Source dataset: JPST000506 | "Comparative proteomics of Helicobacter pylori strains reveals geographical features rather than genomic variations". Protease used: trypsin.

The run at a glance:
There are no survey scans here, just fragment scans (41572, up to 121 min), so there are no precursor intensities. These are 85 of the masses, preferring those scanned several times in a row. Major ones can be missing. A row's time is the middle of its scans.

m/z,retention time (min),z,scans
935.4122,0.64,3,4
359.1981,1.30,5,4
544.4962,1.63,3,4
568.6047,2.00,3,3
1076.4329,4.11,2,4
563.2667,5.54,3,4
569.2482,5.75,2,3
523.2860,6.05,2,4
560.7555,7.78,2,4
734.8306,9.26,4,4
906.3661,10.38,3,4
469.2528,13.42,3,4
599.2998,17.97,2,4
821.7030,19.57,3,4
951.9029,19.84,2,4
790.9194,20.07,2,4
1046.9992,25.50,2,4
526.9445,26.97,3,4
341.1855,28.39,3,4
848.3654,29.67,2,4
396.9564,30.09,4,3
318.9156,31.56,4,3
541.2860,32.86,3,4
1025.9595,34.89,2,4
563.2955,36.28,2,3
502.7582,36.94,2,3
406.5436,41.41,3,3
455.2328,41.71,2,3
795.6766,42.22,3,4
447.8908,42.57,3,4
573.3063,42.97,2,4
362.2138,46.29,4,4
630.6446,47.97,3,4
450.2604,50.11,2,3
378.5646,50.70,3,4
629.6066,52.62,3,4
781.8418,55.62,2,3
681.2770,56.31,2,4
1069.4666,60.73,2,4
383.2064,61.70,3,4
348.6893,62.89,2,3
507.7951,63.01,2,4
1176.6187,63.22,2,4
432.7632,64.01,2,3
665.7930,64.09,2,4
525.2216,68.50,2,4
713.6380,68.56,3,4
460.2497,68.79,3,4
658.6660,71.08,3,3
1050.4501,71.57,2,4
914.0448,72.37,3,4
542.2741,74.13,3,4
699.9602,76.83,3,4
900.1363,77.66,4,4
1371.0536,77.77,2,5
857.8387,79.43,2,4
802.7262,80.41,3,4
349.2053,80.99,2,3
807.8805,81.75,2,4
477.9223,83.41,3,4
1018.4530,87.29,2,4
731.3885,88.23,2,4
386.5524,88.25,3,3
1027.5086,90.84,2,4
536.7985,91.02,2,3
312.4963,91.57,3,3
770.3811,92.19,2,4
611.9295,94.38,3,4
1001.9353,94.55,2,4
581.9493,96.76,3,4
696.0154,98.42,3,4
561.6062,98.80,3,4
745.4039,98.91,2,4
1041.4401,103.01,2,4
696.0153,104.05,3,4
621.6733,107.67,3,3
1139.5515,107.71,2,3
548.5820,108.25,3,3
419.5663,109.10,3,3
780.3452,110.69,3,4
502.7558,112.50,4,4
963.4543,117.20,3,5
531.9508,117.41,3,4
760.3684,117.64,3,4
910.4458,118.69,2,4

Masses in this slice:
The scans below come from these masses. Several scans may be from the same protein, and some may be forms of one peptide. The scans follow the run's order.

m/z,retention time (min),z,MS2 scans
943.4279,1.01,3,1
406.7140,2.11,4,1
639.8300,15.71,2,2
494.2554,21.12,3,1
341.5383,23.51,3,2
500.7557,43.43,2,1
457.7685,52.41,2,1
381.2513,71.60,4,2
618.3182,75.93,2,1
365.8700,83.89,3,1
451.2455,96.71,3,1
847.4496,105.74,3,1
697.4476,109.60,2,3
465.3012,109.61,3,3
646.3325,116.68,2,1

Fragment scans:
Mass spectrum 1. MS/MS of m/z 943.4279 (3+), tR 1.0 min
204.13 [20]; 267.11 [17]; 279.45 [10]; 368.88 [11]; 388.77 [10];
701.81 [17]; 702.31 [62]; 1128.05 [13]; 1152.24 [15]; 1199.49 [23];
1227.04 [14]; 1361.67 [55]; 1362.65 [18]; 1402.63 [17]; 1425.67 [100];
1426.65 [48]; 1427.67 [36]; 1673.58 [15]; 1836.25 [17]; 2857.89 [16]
Potential peptides: unassigned

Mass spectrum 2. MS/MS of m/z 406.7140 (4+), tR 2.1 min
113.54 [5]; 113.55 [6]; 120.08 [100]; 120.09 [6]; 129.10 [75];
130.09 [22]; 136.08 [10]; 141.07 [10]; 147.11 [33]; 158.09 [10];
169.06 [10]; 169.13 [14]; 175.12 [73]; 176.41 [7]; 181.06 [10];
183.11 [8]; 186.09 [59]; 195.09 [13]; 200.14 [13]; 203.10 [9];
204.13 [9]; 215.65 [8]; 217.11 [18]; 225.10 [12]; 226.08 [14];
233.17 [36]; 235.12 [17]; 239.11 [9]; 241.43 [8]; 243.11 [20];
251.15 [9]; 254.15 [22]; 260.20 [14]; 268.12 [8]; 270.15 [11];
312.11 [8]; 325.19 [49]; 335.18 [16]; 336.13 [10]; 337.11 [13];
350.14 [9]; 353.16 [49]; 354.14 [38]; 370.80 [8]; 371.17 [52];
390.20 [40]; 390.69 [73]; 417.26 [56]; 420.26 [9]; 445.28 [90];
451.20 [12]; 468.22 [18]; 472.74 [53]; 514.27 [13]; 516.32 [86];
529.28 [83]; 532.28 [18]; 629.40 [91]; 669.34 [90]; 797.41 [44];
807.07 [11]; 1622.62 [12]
Potential peptides: {"QNQPVLFQHDNKR": "99%"}
Source protein: UDP-2,3-diacylglucosamine diphosphatase (F7218_05895, A0A7K1P102)
Labelled peaks: 175.12: y_1 +R, 417.26: y_3 +NK, 532.28: y_4 +D, 669.34: y_5 +H, 335.18: y_5 2+, 797.41: y_6 +Q, 472.74: y_7 2+ +F, 529.28: y_8 2+ +L, 243.11: b_2 +QN, 371.17: b_3 +Q, 468.22: b_4 +P, 158.09: y_1-NH3, 390.20: y_6-H2O 2+, 390.69: y_6-NH3 2+, 225.10: b_2-H2O, 226.08: b_2-NH3, 353.16: b_3-H2O, 354.14: b_3-NH3, 451.20: b_4-NH3, 325.19: int QPV, 120.08: imm F

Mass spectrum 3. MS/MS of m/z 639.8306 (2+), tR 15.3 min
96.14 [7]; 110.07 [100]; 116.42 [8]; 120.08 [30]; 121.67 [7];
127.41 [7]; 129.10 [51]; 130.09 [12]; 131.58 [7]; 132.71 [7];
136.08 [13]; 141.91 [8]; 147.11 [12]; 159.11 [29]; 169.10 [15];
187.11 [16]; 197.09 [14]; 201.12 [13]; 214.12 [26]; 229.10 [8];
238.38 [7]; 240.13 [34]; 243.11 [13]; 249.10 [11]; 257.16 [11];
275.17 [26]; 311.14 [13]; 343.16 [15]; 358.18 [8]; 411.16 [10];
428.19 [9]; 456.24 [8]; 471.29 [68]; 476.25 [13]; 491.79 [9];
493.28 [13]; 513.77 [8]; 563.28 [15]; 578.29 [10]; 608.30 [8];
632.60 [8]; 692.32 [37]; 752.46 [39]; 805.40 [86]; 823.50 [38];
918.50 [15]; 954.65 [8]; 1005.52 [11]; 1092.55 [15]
Potential peptides: {"VSSSILESSQNK": "98%"}
Source protein: a variant or close relative of UDP-2,3-diacylglucosamine diphosphatase (F7218_05895, A0A7K1P102)
Labelled peaks: 147.11: y_1 +K, 476.25: y_4 +SQN, 563.28: y_5 +S, 692.32: y_6 +E, 805.40: y_7 +L, 918.50: y_8 +I, 1005.52: y_9 +S, 1092.55: y_10 +S, 187.11: b_2 +VS, 129.10: y_1-H2O, 130.09: y_1-NH3, 169.10: b_2-H2O, 343.16: b_4-H2O, 159.11: a_2

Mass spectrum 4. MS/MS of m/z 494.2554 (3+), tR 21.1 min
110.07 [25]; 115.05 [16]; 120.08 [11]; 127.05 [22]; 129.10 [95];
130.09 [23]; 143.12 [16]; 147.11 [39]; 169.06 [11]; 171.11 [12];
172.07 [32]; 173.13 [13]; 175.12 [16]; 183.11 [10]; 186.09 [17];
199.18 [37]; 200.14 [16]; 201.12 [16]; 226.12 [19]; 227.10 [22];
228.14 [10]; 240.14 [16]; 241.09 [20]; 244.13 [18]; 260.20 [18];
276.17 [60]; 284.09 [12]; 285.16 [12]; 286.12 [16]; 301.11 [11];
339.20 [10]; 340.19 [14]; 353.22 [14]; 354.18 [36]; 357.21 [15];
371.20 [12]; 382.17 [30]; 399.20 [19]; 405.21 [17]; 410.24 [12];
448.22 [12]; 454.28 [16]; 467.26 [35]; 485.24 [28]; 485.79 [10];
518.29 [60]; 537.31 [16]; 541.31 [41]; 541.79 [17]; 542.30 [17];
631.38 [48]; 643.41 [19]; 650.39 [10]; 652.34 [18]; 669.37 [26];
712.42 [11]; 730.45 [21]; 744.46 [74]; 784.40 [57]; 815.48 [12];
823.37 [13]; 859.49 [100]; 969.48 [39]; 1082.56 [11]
Potential peptides: {"GGGNLLGQDQSGHIK": "99%"}
Source protein: Transcription-repair-coupling factor (mfd, O26066)
Labelled peaks: 147.11: y_1 +K, 260.20: y_2 +I, 454.28: y_4 +GH, 541.31: y_5 +S, 669.37: y_6 +Q, 784.40: y_7 +D, 969.48: y_9 +GQ, 485.24: y_9 2+, 1082.56: y_10 +L, 541.79: y_10 2+, 115.05: b_2 +GG, 172.07: b_3 +G, 286.12: b_4 +N, 399.20: b_5 +L, 129.10: y_1-H2O, 130.09: y_1-NH3, 652.34: y_6-NH3, 448.22: y_8-NH3 2+, 382.17: b_5-NH3, 371.20: a_5, 285.16: int GNL, 301.11: int GQD, 110.07: imm H

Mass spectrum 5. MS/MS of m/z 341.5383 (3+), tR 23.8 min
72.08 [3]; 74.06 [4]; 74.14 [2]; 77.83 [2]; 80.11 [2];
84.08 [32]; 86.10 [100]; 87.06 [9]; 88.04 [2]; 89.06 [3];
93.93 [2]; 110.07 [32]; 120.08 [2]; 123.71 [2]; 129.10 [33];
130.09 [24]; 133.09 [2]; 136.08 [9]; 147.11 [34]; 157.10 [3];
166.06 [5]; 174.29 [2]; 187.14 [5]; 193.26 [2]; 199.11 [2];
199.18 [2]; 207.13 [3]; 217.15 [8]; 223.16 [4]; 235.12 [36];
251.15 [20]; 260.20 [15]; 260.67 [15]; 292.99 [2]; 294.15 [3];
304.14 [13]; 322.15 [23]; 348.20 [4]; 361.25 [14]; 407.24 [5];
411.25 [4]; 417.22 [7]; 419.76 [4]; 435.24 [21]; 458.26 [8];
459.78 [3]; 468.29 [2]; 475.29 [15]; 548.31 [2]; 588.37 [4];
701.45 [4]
Potential peptides: {"SPHLINTLK": "99%"}
Source protein: a variant or close relative of UDP-2,3-diacylglucosamine diphosphatase (F7218_05895, A0A7K1P102)
Labelled peaks: 147.11: y_1 +K, 74.06: y_1 2+, 260.20: y_2 +L, 361.25: y_3 +T, 475.29: y_4 +N, 588.37: y_5 +I, 701.45: y_6 +L, 419.76: y_7 2+ +H, 468.29: y_8 2+ +P, 322.15: b_3 +SPH, 435.24: b_4 +L, 129.10: y_1-H2O, 130.09: y_1-NH3, 458.26: y_4-NH3, 411.25: y_7-NH3 2+, 304.14: b_3-H2O, 417.22: b_4-H2O, 157.10: a_2, 407.24: a_4, 207.13: int PH-CO, 223.16: int HL-CO, 235.12: int PH, 251.15: int HL, 348.20: int PHL, 84.08: imm K-NH3, 86.10: imm L/I, 87.06: imm N, 110.07: imm H

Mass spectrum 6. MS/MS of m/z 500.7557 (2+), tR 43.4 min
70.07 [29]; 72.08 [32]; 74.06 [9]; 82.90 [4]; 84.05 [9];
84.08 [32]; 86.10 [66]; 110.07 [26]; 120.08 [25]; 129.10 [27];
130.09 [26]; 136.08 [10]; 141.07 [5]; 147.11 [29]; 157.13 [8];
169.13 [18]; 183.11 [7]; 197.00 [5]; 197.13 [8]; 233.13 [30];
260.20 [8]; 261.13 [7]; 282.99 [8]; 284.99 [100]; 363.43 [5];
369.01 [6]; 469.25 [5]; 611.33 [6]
Potential peptides: {"M[Oxidation]LESYTLK": "99%"}
Source protein: a variant or close relative of UDP-2,3-diacylglucosamine diphosphatase (F7218_05895, A0A7K1P102)
Labelled peaks: 147.11: y_1 +K, 260.20: y_2 +L, 611.33: y_5 +SYT, 261.13: b_2 +M[Oxidation]L, 129.10: y_1-H2O, 130.09: y_1-NH3, 197.13: b_2-CH4SO, 233.13: a_2, 74.06: imm T, 84.05: imm E-H2O, 84.08: imm K-NH3, 86.10: imm L/I, 136.08: imm Y

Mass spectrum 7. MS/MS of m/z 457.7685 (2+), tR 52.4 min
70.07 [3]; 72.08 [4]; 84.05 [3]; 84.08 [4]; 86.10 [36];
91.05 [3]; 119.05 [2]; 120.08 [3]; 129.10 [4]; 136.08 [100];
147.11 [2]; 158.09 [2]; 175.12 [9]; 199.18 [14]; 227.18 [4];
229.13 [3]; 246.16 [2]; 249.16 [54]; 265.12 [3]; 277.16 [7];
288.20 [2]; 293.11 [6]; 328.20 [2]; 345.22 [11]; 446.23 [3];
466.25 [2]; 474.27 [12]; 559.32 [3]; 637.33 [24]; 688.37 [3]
Potential peptides: {"IIELAAER": "95%"}
Source protein: Transcription-repair-coupling factor (mfd, O26066)
Labelled peaks: 175.12: y_1 +R, 446.23: y_4 +AAE, 559.32: y_5 +L, 688.37: y_6 +E, 227.18: b_2 +II, 158.09: y_1-NH3, 199.18: a_2, 84.05: imm E-H2O, 86.10: imm L/I

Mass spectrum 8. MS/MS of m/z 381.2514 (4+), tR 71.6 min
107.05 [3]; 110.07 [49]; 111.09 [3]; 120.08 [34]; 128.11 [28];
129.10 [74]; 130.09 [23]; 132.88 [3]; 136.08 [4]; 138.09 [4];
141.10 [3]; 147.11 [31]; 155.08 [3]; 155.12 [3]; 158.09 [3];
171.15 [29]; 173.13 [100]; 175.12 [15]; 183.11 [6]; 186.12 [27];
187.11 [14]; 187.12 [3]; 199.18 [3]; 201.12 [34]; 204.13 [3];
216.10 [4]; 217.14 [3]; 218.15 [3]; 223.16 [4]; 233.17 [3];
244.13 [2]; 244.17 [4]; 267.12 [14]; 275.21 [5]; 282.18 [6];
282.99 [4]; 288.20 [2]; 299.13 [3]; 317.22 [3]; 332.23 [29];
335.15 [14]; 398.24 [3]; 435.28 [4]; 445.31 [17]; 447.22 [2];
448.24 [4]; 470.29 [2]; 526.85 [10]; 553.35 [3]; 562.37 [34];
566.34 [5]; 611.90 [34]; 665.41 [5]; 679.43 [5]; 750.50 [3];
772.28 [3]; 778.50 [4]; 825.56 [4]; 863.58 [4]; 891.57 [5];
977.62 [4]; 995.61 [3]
Potential peptides: {"VTVVAARPGLIIGKK": "99%"}
Source protein: Small ribosomal subunit protein uS3 (rpsC, P56010)
Labelled peaks: 147.11: y_1 +K, 275.21: y_2 +K, 332.23: y_3 +G, 445.31: y_4 +I, 223.16: y_4 2+, 825.56: y_8, 526.85: y_10 2+ +AR, 562.37: y_11 2+ +A, 611.90: y_12 2+ +V, 201.12: b_2 +VT, 129.10: y_1-H2O, 130.09: y_1-NH3, 183.11: b_2-H2O, 282.18: b_3-H2O, 679.43: b_7-H2O, 173.13: a_2, 155.08: int PG, 186.12: int GK, 187.12: int GK isotope

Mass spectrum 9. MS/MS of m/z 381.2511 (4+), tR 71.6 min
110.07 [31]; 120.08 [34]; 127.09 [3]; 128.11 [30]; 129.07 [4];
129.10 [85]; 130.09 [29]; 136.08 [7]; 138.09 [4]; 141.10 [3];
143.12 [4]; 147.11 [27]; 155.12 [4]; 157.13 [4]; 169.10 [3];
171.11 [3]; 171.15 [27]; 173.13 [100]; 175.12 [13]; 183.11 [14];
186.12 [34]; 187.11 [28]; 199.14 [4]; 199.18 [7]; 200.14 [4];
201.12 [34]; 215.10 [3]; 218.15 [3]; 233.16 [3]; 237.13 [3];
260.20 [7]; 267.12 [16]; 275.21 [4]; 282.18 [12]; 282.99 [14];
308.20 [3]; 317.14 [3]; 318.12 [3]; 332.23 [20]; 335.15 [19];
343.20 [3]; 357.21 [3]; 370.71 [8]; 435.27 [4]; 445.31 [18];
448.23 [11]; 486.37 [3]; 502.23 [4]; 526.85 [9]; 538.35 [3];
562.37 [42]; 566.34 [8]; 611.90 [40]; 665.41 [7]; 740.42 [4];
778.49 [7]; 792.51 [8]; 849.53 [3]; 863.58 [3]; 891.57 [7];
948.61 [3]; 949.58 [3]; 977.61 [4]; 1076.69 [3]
Same precursor as scan 8 and at about the same time. Recurring here: scan 8's b_2, y_1, y_2, y_3, y_4, y_10 2+, y_11 2+ and y_12 2+.
Potential peptides: {"VTVVAARPGLIIGKK": "99%"}
Source protein: Small ribosomal subunit protein uS3 (rpsC, P56010)
Labelled peaks: 147.11: y_1 +K, 275.21: y_2 +K, 332.23: y_3 +G, 445.31: y_4 +I, 526.85: y_10 2+, 562.37: y_11 2+ +A, 611.90: y_12 2+ +V, 201.12: b_2 +VT, 129.10: y_1-H2O, 130.09: y_1-NH3, 183.11: b_2-H2O, 282.18: b_3-H2O, 173.13: a_2, 143.12: int VA-CO, 171.11: int VA, 171.15: int VV-CO, 186.12: int GK, 199.14: int VV

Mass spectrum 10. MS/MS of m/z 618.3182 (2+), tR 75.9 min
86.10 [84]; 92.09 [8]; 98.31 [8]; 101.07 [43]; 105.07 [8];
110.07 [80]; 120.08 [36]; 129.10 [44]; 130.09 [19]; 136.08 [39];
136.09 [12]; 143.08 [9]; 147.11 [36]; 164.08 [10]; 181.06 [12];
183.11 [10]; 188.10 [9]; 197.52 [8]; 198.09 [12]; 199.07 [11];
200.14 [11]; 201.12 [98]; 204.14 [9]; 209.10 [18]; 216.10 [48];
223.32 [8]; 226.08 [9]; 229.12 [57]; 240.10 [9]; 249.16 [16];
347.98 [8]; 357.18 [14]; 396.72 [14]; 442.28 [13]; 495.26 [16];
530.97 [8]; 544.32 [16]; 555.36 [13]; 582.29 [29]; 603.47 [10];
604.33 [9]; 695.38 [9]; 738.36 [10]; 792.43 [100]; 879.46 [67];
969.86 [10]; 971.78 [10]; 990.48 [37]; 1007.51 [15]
Potential peptides: {"VEQSPLNSFSK": "98%"}
Source protein: Transcription-repair-coupling factor (mfd, O26066)
Labelled peaks: 147.11: y_1 +K, 582.29: y_5, 695.38: y_6 +L, 792.43: y_7 +P, 396.72: y_7 2+, 879.46: y_8 +S, 1007.51: y_9 +Q, 229.12: b_2 +VE, 357.18: b_3 +Q, 129.10: y_1-H2O, 130.09: y_1-NH3, 990.48: y_9-NH3, 495.26: y_9-H2O 2+, 201.12: a_2, 188.10: int QS-CO, 198.09: int QS-H2O, 216.10: int QS, 86.10: imm L/I, 101.07: imm Q, 120.08: imm F

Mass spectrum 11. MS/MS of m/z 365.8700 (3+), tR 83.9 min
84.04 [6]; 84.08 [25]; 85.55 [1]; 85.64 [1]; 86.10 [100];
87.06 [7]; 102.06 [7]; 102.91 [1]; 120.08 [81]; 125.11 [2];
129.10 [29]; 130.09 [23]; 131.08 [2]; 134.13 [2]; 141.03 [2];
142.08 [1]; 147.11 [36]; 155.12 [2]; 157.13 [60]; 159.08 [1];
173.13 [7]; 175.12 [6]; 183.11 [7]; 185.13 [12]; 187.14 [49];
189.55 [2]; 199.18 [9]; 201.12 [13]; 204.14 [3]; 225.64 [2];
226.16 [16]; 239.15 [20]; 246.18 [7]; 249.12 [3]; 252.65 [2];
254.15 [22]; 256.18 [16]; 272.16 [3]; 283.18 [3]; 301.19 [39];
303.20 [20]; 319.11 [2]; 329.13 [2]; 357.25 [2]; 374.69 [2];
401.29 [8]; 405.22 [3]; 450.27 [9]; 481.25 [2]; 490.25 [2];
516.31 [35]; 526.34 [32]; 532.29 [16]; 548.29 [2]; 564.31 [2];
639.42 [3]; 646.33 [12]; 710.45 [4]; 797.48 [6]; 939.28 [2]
Potential peptides: {"VRFENFGVK": "99%"}
Source protein: a variant or close relative of Transcription-repair-coupling factor (mfd, O26066)
Labelled peaks: 147.11: y_1 +K, 246.18: y_2 +V, 303.20: y_3 +G, 450.27: y_4 +F, 225.64: y_4 2+, 564.31: y_5 +N, 256.18: b_2 +VR, 532.29: b_4 +FE, 646.33: b_5 +N, 129.10: y_1-H2O, 130.09: y_1-NH3, 490.25: y_8-NH3 2+, 239.15: b_2-NH3, 120.08: b_2-NH3 2+, 84.04: imm E-H2O, 84.08: imm K-NH3, 87.06: imm N, 102.06: imm E
Probable second peptide in the scan: ALLSAIPKPGK, 3+, precursor 365.57. Ions: 185.13: b_2, 204.14: y_2, 301.19: y_3, 526.34: y_5, 639.42: y_6, 797.48: y_8

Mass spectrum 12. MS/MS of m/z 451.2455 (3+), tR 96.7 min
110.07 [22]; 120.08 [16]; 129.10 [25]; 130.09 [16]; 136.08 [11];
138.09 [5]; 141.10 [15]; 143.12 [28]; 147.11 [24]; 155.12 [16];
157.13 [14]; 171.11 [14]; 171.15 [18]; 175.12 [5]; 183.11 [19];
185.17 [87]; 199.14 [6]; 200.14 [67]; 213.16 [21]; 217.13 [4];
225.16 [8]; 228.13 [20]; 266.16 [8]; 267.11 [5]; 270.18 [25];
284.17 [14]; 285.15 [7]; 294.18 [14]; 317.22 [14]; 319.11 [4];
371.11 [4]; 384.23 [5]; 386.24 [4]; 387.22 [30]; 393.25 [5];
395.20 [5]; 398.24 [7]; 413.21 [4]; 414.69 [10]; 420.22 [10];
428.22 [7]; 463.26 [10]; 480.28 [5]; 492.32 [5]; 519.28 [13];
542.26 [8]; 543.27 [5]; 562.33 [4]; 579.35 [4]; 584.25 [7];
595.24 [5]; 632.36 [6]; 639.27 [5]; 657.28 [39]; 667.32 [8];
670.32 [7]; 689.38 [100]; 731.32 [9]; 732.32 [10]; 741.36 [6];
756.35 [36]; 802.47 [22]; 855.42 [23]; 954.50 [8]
Potential peptides: {"NLGLVVVDEEHK": "99%"}
Source protein: Transcription-repair-coupling factor (mfd, O26066)
Labelled peaks: 147.11: y_1 +K, 284.17: y_2 +H, 413.21: y_3 +E, 542.26: y_4 +E, 657.28: y_5 +D, 756.35: y_6 +V, 855.42: y_7 +V, 428.22: y_7 2+, 954.50: y_8 +V, 228.13: b_2 +NL, 285.15: b_3 +G, 398.24: b_4 +L, 129.10: y_1-H2O, 130.09: y_1-NH3, 266.16: y_2-H2O, 395.20: y_3-H2O, 639.27: y_5-H2O, 480.28: b_5-NH3, 579.35: b_6-NH3, 200.14: a_2, 110.07: imm H
Probable second peptide in the scan: VLGLSDGIK, 2+, precursor 451.27. Ions: 213.16: b_2, 270.18: b_3, 317.22: y_3, 519.28: y_5, 632.36: y_6, 689.38: y_7, 802.47: y_8

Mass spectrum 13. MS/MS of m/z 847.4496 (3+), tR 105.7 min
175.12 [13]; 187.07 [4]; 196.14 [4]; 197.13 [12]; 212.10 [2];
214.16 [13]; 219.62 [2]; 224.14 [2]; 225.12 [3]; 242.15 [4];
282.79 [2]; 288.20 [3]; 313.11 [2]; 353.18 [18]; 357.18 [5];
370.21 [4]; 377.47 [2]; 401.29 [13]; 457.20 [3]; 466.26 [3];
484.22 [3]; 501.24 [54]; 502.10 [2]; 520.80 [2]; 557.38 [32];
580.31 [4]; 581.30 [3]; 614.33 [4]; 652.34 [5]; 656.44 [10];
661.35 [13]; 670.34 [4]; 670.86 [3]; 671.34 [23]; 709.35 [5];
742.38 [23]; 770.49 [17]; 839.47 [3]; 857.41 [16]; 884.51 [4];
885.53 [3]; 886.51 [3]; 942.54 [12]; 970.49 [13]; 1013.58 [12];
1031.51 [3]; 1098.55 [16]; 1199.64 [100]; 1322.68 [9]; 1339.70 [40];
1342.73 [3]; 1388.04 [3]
Potential peptides: unknown

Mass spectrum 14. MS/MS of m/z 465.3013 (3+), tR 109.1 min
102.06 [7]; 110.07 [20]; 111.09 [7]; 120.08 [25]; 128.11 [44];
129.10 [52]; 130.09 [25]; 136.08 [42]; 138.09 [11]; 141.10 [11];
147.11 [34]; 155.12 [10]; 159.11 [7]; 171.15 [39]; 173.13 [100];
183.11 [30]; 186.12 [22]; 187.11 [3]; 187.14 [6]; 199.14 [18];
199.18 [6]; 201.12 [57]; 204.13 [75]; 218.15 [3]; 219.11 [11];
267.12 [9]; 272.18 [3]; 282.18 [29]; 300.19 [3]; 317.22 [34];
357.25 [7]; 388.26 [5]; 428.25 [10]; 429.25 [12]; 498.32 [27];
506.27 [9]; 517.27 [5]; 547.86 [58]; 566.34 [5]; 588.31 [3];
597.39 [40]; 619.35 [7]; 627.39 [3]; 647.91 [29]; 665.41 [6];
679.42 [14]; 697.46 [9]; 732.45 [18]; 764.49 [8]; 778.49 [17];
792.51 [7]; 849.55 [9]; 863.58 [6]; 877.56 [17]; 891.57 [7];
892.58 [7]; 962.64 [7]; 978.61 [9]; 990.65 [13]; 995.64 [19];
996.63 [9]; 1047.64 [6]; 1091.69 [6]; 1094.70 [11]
Against scan 9, this peptide measures about 128.09 Da lighter. Recurring here: scan 9's b_2 and y_1. Moved by the same mass, divided by the ion's charge: that scan's y_3 to 204.13 (y_2 here), y_4 to 317.22 (y_3 here), y_11 2+ to 498.32 (y_10 2+ here), y_12 2+ to 547.86 (y_11 2+ here).
Potential peptides: {"VTVVAARPGLIIGK": "99%"}
Source protein: Small ribosomal subunit protein uS3 (rpsC, P56010)
Labelled peaks: 147.11: y_1 +K, 204.13: y_2 +G, 317.22: y_3 +I, 159.11: y_3 2+, 697.46: y_7, 995.64: y_10 +AAR, 498.32: y_10 2+, 1094.70: y_11 +V, 547.86: y_11 2+, 597.39: y_12 2+ +V, 647.91: y_13 2+ +T, 201.12: b_2 +VT, 300.19: b_3 +V, 129.10: y_1-H2O, 130.09: y_1-NH3, 186.12: y_2-H2O, 187.11: y_2-NH3, 978.61: y_10-NH3, 183.11: b_2-H2O, 282.18: b_3-H2O, 679.42: b_7-H2O, 173.13: a_2, 171.15: int VV-CO, 199.14: int VV

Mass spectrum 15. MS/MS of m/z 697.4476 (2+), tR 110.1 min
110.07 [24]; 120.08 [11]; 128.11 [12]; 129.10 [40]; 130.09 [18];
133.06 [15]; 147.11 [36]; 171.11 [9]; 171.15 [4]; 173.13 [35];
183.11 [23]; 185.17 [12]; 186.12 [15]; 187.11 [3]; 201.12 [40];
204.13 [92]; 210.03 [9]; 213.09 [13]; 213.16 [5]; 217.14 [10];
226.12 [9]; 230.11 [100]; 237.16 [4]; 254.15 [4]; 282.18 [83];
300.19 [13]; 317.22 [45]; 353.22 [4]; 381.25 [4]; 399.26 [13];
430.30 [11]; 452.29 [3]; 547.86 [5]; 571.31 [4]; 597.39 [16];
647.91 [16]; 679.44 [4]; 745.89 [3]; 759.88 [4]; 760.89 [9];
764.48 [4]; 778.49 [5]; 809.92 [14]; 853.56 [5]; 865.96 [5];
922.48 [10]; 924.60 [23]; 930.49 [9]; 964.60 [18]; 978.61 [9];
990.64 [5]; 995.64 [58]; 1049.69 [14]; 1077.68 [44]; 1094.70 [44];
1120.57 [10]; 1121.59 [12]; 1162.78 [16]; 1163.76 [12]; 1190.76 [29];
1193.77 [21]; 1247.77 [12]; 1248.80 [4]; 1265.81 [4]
The same neutral mass as scan 14, in a different charge state. Shared peaks include scan 14's y_1, y_2, y_3, y_10, y_11, y_11 2+, y_12 2+ and y_13 2+.
Potential peptides: {"VTVVAARPGLIIGK": "99%"}
Source protein: Small ribosomal subunit protein uS3 (rpsC, P56010)
Labelled peaks: 147.11: y_1 +K, 204.13: y_2 +G, 317.22: y_3 +I, 430.30: y_4 +I, 853.56: y_8, 924.60: y_9 +A, 995.64: y_10 +A, 1094.70: y_11 +V, 547.86: y_11 2+, 1193.77: y_12 +V, 597.39: y_12 2+, 647.91: y_13 2+ +T, 201.12: b_2 +VT, 300.19: b_3 +V, 399.26: b_4 +V, 964.60: b_10, 1077.68: b_11 +I, 1190.76: b_12 +I, 129.10: y_1-H2O, 130.09: y_1-NH3, 186.12: y_2-H2O, 187.11: y_2-NH3, 978.61: y_10-NH3, 183.11: b_2-H2O, 282.18: b_3-H2O, 381.25: b_4-H2O, 452.29: b_5-H2O, 173.13: a_2, 1049.69: a_11, 171.11: int VA

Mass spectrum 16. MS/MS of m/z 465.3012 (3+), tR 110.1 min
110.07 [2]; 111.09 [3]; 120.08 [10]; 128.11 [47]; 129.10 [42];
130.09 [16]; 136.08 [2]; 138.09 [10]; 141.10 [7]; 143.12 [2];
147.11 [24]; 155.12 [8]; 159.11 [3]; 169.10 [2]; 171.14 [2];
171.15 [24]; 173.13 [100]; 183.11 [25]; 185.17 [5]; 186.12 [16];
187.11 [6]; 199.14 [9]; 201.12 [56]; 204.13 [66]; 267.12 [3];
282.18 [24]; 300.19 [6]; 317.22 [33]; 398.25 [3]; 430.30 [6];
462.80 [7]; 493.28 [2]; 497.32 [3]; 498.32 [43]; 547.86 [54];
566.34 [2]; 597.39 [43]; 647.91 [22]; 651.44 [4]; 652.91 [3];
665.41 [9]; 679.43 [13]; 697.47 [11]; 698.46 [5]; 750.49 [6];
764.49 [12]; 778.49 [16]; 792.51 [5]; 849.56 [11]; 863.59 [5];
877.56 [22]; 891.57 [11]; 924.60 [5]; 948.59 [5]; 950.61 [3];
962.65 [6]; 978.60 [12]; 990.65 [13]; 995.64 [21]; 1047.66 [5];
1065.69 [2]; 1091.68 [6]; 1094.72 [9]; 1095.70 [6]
The same precursor as scan 14. Recurring here: scan 14's y_3, y_3 2+, y_7, y_10, y_10 2+, y_11 2+, y_12 2+ and y_13 2+.
Potential peptides: {"VTVVAARPGLIIGK": "99%"}
Source protein: Small ribosomal subunit protein uS3 (rpsC, P56010)
Labelled peaks: 147.11: y_1 +K, 204.13: y_2 +G, 317.22: y_3 +I, 159.11: y_3 2+, 430.30: y_4 +I, 697.47: y_7 +PGL, 924.60: y_9 +AR, 462.80: y_9 2+, 995.64: y_10 +A, 498.32: y_10 2+, 547.86: y_11 2+ +V, 597.39: y_12 2+ +V, 647.91: y_13 2+ +T, 201.12: b_2 +VT, 300.19: b_3 +V, 129.10: y_1-H2O, 130.09: y_1-NH3, 186.12: y_2-H2O, 187.11: y_2-NH3, 978.60: y_10-NH3, 183.11: b_2-H2O, 282.18: b_3-H2O, 679.43: b_7-H2O, 173.13: a_2, 171.15: int VV-CO, 199.14: int VV, 398.25: int VAAR

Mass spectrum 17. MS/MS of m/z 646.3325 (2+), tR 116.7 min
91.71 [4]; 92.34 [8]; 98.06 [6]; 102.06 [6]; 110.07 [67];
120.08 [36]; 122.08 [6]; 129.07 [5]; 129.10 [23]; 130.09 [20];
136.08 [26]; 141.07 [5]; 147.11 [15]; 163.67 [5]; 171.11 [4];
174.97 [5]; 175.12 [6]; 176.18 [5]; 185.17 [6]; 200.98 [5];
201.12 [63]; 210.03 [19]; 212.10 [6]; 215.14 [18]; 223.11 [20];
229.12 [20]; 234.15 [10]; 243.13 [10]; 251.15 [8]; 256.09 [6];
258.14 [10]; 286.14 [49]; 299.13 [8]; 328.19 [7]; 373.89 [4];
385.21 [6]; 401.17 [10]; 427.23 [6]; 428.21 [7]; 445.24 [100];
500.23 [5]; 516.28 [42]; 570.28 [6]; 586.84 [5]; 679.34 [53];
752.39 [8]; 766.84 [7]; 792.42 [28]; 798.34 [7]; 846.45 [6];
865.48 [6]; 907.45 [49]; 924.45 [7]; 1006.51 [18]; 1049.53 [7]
Potential peptides: {"GDIVDIYAPNSK": "99%"}
Source protein: Transcription-repair-coupling factor (mfd, O26066)
Labelled peaks: 147.11: y_1 +K, 234.15: y_2 +S, 445.24: y_4 +PN, 516.28: y_5 +A, 679.34: y_6 +Y, 792.42: y_7 +I, 907.45: y_8 +D, 1006.51: y_9 +V, 286.14: b_3 +GDI, 385.21: b_4 +V, 500.23: b_5 +D, 129.10: y_1-H2O, 130.09: y_1-NH3, 427.23: y_4-H2O, 428.21: y_4-NH3, 258.14: a_3, 201.12: int DI-CO, 212.10: int PN, 229.12: int DI, 299.13: int PNS, 328.19: int DIV, 136.08: imm Y

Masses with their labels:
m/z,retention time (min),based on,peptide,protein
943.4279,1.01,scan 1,unknown,-
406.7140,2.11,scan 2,QNQPVLFQHDNKR,"UDP-2,3-diacylglucosamine diphosphatase (A0A7K1P102)"
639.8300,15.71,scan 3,VSSSILESSQNK,"a variant or close relative of UDP-2,3-diacylglucosamine diphosphatase (A0A7K1P102)"
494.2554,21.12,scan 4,GGGNLLGQDQSGHIK,mfd
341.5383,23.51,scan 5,SPHLINTLK,"a variant or close relative of UDP-2,3-diacylglucosamine diphosphatase (A0A7K1P102)"
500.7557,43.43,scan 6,M[Oxidation]LESYTLK,"a variant or close relative of UDP-2,3-diacylglucosamine diphosphatase (A0A7K1P102)"
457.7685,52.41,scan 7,IIELAAER,mfd
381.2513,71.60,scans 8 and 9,VTVVAARPGLIIGKK,rpsC
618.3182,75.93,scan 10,VEQSPLNSFSK,mfd
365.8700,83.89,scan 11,VRFENFGVK,a variant or close relative of mfd
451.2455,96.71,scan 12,NLGLVVVDEEHK,mfd
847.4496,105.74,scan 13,unknown,-
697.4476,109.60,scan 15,VTVVAARPGLIIGK,rpsC
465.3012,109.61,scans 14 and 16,VTVVAARPGLIIGK,rpsC
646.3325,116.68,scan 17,GDIVDIYAPNSK,mfd

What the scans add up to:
- Scans 2, 3, 5 and 6: 4 peptides of UDP-2,3-diacylglucosamine diphosphatase (F7218_05895, A0A7K1P102) or of its close relatives.
- Scans 4, 7, 10, 11, 12 and 17: 6 peptides of Transcription-repair-coupling factor (mfd, O26066) or of its close relatives.
- Scans 8, 9, 14, 15 and 16: 2 peptides of Small ribosomal subunit protein uS3 (rpsC, P56010). These scans cover residues 66-80 of its 234 residues.